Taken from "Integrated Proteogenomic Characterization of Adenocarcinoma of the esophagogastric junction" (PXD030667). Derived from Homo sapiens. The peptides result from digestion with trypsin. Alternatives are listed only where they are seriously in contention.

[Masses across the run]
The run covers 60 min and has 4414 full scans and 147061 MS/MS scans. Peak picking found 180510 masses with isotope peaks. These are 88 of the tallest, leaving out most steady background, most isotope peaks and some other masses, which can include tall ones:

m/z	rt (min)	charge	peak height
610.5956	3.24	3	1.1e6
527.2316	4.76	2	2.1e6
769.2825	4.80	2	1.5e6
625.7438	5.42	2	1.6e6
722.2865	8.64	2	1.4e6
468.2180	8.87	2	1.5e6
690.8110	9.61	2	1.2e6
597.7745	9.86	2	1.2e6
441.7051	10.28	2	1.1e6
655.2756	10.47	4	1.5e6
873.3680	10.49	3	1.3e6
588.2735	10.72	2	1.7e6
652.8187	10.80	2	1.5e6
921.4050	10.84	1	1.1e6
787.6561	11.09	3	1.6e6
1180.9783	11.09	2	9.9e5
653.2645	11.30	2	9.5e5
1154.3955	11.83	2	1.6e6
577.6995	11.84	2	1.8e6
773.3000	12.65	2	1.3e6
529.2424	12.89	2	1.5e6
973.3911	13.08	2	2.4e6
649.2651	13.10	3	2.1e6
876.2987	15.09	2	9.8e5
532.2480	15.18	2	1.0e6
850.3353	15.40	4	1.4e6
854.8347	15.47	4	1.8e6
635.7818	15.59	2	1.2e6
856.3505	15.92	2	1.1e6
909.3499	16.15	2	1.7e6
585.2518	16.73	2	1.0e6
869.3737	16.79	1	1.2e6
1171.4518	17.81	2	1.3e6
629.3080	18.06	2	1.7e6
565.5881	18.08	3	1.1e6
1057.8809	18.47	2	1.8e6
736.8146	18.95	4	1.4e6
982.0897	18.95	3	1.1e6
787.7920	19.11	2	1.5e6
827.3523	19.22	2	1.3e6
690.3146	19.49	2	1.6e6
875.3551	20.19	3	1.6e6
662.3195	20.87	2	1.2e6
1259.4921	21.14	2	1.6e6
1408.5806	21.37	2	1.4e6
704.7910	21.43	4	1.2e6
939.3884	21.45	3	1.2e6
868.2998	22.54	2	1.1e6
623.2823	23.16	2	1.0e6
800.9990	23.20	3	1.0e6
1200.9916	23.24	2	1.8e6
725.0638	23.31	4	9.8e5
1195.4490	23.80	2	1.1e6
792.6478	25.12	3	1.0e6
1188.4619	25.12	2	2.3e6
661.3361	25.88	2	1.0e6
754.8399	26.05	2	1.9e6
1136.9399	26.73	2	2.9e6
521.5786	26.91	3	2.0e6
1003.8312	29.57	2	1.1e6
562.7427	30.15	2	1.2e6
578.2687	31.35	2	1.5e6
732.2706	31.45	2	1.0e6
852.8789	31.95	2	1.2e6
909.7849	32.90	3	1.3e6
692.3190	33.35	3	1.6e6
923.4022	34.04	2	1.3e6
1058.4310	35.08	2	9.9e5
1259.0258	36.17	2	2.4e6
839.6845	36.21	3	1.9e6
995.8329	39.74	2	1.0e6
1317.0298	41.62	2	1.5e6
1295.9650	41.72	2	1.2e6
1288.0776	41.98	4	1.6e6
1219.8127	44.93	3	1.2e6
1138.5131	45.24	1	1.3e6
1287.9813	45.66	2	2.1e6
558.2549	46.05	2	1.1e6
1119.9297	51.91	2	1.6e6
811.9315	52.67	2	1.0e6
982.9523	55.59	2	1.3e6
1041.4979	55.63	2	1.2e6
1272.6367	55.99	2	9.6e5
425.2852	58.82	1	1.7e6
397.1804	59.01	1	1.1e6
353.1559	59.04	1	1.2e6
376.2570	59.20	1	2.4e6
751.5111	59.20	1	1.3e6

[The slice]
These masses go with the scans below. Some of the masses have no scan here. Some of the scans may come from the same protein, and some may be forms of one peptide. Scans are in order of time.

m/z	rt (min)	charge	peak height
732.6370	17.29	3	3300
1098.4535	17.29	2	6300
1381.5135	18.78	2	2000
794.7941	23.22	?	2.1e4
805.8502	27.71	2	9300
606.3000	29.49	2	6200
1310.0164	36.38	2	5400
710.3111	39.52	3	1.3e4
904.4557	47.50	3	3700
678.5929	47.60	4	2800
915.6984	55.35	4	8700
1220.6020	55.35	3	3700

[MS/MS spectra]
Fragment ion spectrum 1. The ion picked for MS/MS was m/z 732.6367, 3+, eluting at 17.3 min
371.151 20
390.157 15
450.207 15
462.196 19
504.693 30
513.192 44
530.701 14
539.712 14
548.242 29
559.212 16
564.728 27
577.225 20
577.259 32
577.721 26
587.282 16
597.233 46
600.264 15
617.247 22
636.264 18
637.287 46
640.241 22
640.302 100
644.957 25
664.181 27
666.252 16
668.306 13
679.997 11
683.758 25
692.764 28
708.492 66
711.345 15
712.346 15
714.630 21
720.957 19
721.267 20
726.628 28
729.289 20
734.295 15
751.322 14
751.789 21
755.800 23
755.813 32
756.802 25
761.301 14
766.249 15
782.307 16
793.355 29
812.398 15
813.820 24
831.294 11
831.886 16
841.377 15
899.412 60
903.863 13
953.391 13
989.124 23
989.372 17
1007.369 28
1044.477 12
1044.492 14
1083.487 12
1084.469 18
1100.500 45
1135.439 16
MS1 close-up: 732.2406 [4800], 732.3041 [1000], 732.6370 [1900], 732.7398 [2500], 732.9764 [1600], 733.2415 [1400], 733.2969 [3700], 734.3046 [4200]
Peaks accounted for:
y6: 640.302
y7 +A: 711.345
y8 +T: 812.398
y9 +S: 899.412
y9(2+): 450.207
y12 +GGS: 1100.500
b9(2+): 513.192
b11(2+) +AG: 577.225
b14(2+) +GSS: 692.764
b18(2+): 903.863
y12-NH3: 1083.487
y13-H2O(2+): 577.259
b9-H2O: 1007.369
b10-H2O(2+): 539.712
b11-H2O: 1135.439
b12-NH3(2+): 597.233
b13-H3PO4(2+): 600.264
b13-H2O(2+): 640.241
b14-H2O(2+): 683.758
b15-H2O(2+): 734.295
b17-NH3(2+): 813.820
precursor-H2O(3+): 726.628
b11(2+) 13C: 577.721
Top candidate: EDKS[Phospho]PETGTAGGSSTASYSAGR (prob. 0.80) / EDKSPET[Phospho]GTAGGSSTASYSAGR (prob. 0.05)
The fragments leave the site open.
Source protein: Biorientation of chromosomes in cell division protein 1-like 1 (BOD1L1, Q8NFC6)

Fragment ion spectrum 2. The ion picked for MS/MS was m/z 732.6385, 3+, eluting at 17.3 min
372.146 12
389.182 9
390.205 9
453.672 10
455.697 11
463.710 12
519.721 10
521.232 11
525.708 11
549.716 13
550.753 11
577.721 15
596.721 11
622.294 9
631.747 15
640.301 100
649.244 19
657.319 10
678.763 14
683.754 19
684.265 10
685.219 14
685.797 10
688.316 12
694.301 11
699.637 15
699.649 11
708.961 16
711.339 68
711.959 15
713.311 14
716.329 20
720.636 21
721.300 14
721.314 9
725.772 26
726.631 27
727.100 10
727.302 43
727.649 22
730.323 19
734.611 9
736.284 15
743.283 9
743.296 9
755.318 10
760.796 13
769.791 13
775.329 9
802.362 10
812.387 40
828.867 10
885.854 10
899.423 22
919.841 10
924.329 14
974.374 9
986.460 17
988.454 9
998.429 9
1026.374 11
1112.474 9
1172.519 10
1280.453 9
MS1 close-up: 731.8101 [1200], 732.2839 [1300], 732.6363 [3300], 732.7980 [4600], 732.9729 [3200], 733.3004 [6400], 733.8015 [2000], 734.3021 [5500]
Peaks accounted for:
y4: 390.205
y6 +SY: 640.301
y7 +A: 711.339
y8 +T: 812.387
y9 +S: 899.423
y10 +S: 986.460
y12(2+) +GG: 550.753
y18(2+): 828.867
b8: 924.329
b13(2+): 649.244
b15(2+) +ST: 743.296
y6-H2O: 622.294
b8-H2O(2+): 453.672
b10-H3PO4: 998.429
b12-H3PO4: 1112.474
b12-H2O(2+): 596.721
b13-NH3: 1280.453
b14-H2O(2+): 683.754
b14-NH3(2+): 684.265
b15-H3PO4(2+): 694.301
b16-H2O(2+): 769.791
b20-NH3(2+): 974.374
precursor-H2O(3+): 726.631
Top candidate: EDKS[Phospho]PETGTAGGSSTASYSAGR (prob. 0.85)
Source protein: Biorientation of chromosomes in cell division protein 1-like 1 (BOD1L1, Q8NFC6)

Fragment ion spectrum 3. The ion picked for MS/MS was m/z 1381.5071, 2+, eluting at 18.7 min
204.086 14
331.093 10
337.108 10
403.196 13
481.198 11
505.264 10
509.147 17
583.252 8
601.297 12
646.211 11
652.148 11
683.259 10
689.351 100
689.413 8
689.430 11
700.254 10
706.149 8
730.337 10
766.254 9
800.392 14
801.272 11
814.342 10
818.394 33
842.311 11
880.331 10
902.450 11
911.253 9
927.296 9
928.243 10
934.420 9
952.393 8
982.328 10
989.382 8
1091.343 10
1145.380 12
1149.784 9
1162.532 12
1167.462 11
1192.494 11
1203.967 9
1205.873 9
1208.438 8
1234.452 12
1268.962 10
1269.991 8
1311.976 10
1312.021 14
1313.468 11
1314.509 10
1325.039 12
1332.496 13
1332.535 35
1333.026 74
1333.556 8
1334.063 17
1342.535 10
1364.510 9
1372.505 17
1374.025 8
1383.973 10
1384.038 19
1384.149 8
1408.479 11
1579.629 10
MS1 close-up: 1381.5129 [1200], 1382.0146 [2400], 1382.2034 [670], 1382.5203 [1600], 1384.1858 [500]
Peaks accounted for:
y5: 505.264
y7 +PS: 689.351
y8 +E: 818.394
b10: 1313.468
y8-H2O: 800.392
y21-H3PO4(2+): 1203.967
precursor-H3PO4(2+): 1332.535
precursor-H2O(2+): 1372.505
precursor-H3PO4(2+) 13C: 1333.026
Top candidate: KEQES[Phospho]DEEEEEEEEDEPSGATTR (prob. 0.60)
Source protein: Biorientation of chromosomes in cell division protein 1-like 1 (BOD1L1, Q8NFC6), if the peptide is right

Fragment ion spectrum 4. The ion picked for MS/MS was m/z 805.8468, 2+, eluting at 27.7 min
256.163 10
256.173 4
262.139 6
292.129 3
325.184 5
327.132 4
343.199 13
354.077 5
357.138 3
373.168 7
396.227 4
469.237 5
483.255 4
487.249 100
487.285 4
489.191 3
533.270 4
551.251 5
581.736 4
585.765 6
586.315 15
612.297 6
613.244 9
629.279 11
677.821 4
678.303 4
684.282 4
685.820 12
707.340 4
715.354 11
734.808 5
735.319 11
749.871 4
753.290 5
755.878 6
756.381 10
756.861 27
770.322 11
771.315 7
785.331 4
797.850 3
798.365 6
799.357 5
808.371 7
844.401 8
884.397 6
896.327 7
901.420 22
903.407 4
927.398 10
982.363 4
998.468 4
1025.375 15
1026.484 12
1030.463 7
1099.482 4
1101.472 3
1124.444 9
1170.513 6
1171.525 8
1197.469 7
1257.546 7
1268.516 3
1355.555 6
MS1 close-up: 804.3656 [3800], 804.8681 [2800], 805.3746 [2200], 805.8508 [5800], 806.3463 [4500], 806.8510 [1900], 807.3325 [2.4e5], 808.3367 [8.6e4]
Peaks accounted for:
y2 +DK: 262.139
y4 +PQ: 487.249
y5 +V: 586.315
y6 +E: 715.354
y7 +E: 844.401
y8 +G: 901.420
y9 +E: 1030.463
y10 +S[Phospho]: 1197.469
y11 +A: 1268.516
y12 +S: 1355.555
y13(2+) +L: 734.808
y14(2+) +A: 770.322
b3 +AAL: 256.163
b4 +S: 343.199
b9: 896.327
b10 +E: 1025.375
b11 +V: 1124.444
y3-NH3: 373.168
y4-H2O: 469.237
y8-NH3: 884.397
y10-H3PO4: 1099.482
y11-H3PO4: 1170.513
y11-H3PO4(2+): 585.765
y12-H3PO4: 1257.546
y12-H3PO4(2+): 629.279
y13-H3PO4(2+): 685.820
b4-H2O: 325.184
b5-H2O: 396.227
b6-H3PO4: 483.255
b7-H3PO4: 612.297
b9-H3PO4: 798.365
b10-H3PO4: 927.398
b11-H3PO4: 1026.484
precursor-H3PO4(2+): 756.861
y11-H3PO4 13C: 1171.525
Top candidate: AALSAS[Phospho]EGEEVPQDK (prob. 0.99)
Source protein: Apoptosis-inducing factor 1, mitochondrial (AIFM1, O95831)

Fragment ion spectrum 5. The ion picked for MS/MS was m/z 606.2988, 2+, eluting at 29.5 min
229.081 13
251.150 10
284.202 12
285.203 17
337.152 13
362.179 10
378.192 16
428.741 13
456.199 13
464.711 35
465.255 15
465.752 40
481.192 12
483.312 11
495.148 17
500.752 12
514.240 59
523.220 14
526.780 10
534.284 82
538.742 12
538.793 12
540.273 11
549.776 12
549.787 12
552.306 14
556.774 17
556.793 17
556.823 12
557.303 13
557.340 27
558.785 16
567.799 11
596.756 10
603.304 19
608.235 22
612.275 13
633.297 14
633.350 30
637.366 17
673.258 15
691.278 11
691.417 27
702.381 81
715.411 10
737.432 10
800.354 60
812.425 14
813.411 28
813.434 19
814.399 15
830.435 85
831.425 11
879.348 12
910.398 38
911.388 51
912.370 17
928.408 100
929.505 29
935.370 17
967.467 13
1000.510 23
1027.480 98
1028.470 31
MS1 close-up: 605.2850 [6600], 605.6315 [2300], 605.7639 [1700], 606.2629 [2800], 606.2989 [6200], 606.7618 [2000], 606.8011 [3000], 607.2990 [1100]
Peaks accounted for:
y4: 378.192
y6 +GV: 534.284
y7 +V: 633.350
y8 +S[Phospho]: 800.354
y9 +Q: 928.408
y9(2+): 464.711
y10 +V: 1027.480
y10(2+): 514.240
b3 +AIV: 284.202
y8-H3PO4: 702.381
y9-H3PO4: 830.435
y9-H2O: 910.398
y9-NH3: 911.388
y9-NH3(2+): 456.199
y10-H3PO4: 929.505
y10-H3PO4(2+): 465.255
b7-H3PO4: 637.366
precursor-H3PO4(2+): 557.303
Top candidate: AIVQS[Phospho]VGVSSGK (prob. 0.99)
Source protein: Apoptosis-inducing factor 1, mitochondrial (AIFM1, O95831)

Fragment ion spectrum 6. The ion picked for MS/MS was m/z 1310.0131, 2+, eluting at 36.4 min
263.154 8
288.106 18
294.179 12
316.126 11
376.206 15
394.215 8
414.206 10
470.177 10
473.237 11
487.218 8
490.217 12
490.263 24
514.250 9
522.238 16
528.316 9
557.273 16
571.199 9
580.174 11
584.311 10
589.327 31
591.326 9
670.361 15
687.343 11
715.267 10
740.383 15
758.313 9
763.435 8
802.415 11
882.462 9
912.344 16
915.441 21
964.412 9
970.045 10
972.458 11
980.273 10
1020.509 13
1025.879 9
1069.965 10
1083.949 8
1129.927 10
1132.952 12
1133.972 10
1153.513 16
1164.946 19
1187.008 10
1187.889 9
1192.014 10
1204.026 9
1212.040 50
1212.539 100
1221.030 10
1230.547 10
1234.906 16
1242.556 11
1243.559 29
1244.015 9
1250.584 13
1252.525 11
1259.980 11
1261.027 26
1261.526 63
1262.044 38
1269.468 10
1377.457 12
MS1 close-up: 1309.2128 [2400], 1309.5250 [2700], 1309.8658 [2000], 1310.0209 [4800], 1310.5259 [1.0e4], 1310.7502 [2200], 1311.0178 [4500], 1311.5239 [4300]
Peaks accounted for:
y4: 490.263
y5 +V: 589.327
y8 +NPD: 915.441
y11 +PDD: 1242.556
b3 +KQH: 394.215
b4 +Y: 557.273
b5 +L: 670.361
b10: 1377.457
y4-NH3: 473.237
y19-H3PO4(2+): 1132.952
b3-H2O: 376.206
precursor-H3PO4(2+): 1261.027
internal HYL: 414.206
precursor-H3PO4(2+) 13C: 1261.526
Top candidate: KQHYLS[Phospho]S[Phospho]EDEPDDNPDVLDSR (prob. 0.90)
Source protein: Biorientation of chromosomes in cell division protein 1-like 1 (BOD1L1, Q8NFC6)

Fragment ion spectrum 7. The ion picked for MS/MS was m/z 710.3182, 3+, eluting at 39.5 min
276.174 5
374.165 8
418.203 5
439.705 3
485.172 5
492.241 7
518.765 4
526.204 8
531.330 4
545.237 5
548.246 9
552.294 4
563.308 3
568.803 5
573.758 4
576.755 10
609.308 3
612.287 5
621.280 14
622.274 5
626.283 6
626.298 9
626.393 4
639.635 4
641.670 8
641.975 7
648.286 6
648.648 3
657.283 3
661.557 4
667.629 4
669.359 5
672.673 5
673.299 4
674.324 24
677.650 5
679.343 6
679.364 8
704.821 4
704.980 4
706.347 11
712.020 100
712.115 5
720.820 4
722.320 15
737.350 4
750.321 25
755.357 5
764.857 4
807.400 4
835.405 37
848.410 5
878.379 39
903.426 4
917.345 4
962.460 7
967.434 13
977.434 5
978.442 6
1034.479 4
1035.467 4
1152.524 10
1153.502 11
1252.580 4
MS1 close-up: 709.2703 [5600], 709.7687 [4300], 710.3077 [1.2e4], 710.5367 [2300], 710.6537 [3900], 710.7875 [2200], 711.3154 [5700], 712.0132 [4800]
Peaks accounted for:
y4: 492.241
y5 +E: 621.280
y6 +E: 750.321
y7 +Q: 878.379
y7(2+): 439.705
y9 +GV: 1034.479
b4: 526.204
b6 +PV: 722.320
b7 +I: 835.405
b7(2+): 418.203
b9(2+) +ME: 548.246
b10 +G: 1152.524
b10(2+): 576.755
b11(2+) +V: 626.298
y3-NH3: 374.165
y10-NH3(2+): 573.758
Top candidate: RTST[Phospho]PVIMEGVQEETDTR (prob. 0.50) / RTS[Phospho]TPVIMEGVQEETDTR (prob. 0.35) / RT[Phospho]STPVIMEGVQEETDTR (prob. 0.15)
The fragments leave the site open.
Source protein: Biorientation of chromosomes in cell division protein 1-like 1 (BOD1L1, Q8NFC6)

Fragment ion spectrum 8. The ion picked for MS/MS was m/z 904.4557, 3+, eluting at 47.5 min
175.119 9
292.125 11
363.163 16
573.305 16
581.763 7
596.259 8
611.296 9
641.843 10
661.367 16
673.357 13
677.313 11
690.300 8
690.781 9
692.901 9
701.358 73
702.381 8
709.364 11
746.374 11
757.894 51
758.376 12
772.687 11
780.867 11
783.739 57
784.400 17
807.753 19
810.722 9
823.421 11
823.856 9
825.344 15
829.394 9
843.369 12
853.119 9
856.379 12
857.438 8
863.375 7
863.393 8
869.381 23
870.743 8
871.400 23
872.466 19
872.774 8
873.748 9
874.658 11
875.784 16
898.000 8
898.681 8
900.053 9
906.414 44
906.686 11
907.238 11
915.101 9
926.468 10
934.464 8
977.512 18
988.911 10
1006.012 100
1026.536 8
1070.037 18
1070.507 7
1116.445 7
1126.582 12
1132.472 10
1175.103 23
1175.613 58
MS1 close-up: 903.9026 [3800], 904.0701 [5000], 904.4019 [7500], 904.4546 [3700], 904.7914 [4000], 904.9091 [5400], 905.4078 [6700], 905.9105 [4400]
Peaks accounted for:
y1 +R: 175.119
y5: 661.367
y11(2+): 709.364
y12(2+) +P: 757.894
y17(2+): 1006.012
y18(2+) +Q: 1070.037
y19(2+) +L: 1126.582
y20(2+) +P: 1175.103
b3 +SGF: 292.125
b4 +A: 363.163
b6 +PL: 573.305
b7 +Q: 701.358
b9 +PQ: 926.468
y6-NH3: 825.344
y20(2+) 13C: 1175.613
Top candidate: SGFAPLQPQAAEPPPRPKT[Phospho]PEIFR (prob. 0.90)
Source protein: Neutrophil cytosol factor 2 (NCF2, P19878)

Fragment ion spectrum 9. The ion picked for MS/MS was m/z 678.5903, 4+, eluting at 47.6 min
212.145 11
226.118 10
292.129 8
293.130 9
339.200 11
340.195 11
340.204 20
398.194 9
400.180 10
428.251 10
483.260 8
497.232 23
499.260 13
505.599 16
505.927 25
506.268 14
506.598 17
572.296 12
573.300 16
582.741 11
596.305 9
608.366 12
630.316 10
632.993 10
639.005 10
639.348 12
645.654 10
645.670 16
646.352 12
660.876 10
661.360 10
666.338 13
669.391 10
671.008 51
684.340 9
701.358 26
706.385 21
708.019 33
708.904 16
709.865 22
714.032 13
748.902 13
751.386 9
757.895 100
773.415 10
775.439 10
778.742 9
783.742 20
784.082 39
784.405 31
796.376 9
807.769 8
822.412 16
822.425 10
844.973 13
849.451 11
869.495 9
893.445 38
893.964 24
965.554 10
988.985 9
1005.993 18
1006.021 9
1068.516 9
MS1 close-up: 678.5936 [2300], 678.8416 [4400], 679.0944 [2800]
Same neutral mass as scan 8, at another charge and at about the same time. The peaks in common include that scan's b3, b6, b7, y5, y12(2+) and y17(2+).
Peaks accounted for:
y5: 661.360
y12(2+): 757.895
y12(3+): 505.599
y13(2+) +E: 822.425
y14(3+) +A: 572.296
y15(2+) +A: 893.445
y17(2+) +PQ: 1006.021
y17(3+): 671.008
y19(3+) +LQ: 751.386
y20(3+) +P: 783.742
b3 +SGF: 292.129
b6 +APL: 573.300
b7 +Q: 701.358
b19(3+): 684.340
y12-H3PO4(2+): 708.904
y12-H2O(2+): 748.902
internal PLQ: 339.200
internal QAAE: 400.180
internal PQAAE: 497.232
y20(3+) 13C: 784.082
Top candidate: SGFAPLQPQAAEPPPRPKT[Phospho]PEIFR (prob. 0.90)
Source protein: Neutrophil cytosol factor 2 (NCF2, P19878)

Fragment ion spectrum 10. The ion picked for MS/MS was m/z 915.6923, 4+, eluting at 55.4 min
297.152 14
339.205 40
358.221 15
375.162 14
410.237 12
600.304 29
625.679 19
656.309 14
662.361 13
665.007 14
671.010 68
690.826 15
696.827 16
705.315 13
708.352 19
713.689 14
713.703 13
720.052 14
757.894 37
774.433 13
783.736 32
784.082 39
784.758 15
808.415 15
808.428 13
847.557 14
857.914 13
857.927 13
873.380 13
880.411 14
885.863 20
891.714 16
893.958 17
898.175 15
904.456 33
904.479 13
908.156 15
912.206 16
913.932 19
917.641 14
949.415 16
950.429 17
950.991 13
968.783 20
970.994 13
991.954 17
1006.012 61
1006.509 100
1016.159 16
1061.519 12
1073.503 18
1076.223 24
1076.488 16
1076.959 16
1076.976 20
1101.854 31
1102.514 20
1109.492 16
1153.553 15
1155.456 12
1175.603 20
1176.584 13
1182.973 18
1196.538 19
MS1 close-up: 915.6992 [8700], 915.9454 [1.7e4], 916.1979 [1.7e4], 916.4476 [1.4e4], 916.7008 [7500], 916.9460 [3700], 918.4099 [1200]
Peaks accounted for: nothing assigned
Top candidate: not identified

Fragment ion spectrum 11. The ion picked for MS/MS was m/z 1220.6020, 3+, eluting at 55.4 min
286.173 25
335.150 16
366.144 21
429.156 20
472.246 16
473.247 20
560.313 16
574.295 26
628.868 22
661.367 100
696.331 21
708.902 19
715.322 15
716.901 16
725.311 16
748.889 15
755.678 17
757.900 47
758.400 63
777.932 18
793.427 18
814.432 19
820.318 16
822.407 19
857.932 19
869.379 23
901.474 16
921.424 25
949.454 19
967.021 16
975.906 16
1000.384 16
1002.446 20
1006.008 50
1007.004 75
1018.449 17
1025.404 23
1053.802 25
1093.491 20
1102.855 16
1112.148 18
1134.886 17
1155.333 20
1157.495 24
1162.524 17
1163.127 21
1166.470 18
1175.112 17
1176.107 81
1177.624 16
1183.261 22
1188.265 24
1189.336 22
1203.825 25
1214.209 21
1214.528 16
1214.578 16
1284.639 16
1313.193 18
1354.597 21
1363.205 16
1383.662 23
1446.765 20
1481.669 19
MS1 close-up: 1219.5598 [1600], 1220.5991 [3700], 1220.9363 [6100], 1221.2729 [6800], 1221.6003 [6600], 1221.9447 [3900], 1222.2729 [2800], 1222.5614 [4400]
Compared with scan 8, the neutral mass is about 948.44 Da heavier. Shared peaks include scan 8's y5, y12(2+), y17(2+) and y20(2+).
Peaks accounted for:
y5: 661.367
y12(2+): 757.900
y13(2+) +E: 822.407
y14(2+) +A: 857.932
y17(2+) +PQA: 1006.008
y20(2+) +PLQ: 1175.112
y30(3+): 1134.886
b5: 472.246
b7 +QD: 715.322
b11: 1093.491
y12-H3PO4(2+): 708.902
y12-H2O(2+): 748.889
b10-H2O: 1018.449
precursor-H2O(3+): 1214.578
y12(2+) 13C: 758.400
Top candidate: ASVVDQDSFSGFAPLQPQAAEPPPRPKT[Phospho]PEIFR (prob. 0.90)
Source protein: Neutrophil cytosol factor 2 (NCF2, P19878)

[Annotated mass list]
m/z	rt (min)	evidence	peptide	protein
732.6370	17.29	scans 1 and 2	EDKS[Phospho]PETGTAGGSSTASYSAGR	BOD1L1
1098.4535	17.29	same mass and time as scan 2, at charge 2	EDKS[Phospho]PETGTAGGSSTASYSAGR	BOD1L1
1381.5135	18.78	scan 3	KEQES[Phospho]DEEEEEEEEDEPSGATTR (uncertain)	BOD1L1, if the peptide is right
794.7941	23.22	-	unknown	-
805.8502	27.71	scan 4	AALSAS[Phospho]EGEEVPQDK	AIFM1
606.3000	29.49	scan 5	AIVQS[Phospho]VGVSSGK	AIFM1
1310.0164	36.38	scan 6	KQHYLS[Phospho]S[Phospho]EDEPDDNPDVLDSR	BOD1L1
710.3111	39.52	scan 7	RTST[Phospho]PVIMEGVQEETDTR (site uncertain)	BOD1L1
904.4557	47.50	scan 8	SGFAPLQPQAAEPPPRPKT[Phospho]PEIFR	NCF2
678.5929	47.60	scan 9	SGFAPLQPQAAEPPPRPKT[Phospho]PEIFR	NCF2
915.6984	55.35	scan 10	unknown	-
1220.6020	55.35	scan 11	ASVVDQDSFSGFAPLQPQAAEPPPRPKT[Phospho]PEIFR	NCF2

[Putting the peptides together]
- Scans 1, 2, 6 and 7: 3 peptides of Biorientation of chromosomes in cell division protein 1-like 1 (BOD1L1, Q8NFC6). These scans cover residues 657-674, 2472-2493 and 2774-2794 of its 3051 residues. Scan 3 may belong here too.
- Scans 4 and 5: 2 peptides of Apoptosis-inducing factor 1, mitochondrial (AIFM1, O95831). These scans cover residues 113-127 and 367-378 of its 613 residues.
- Scans 8, 9 and 11: 2 peptides of Neutrophil cytosol factor 2 (NCF2, P19878). These scans cover residues 206-238 of its 526 residues.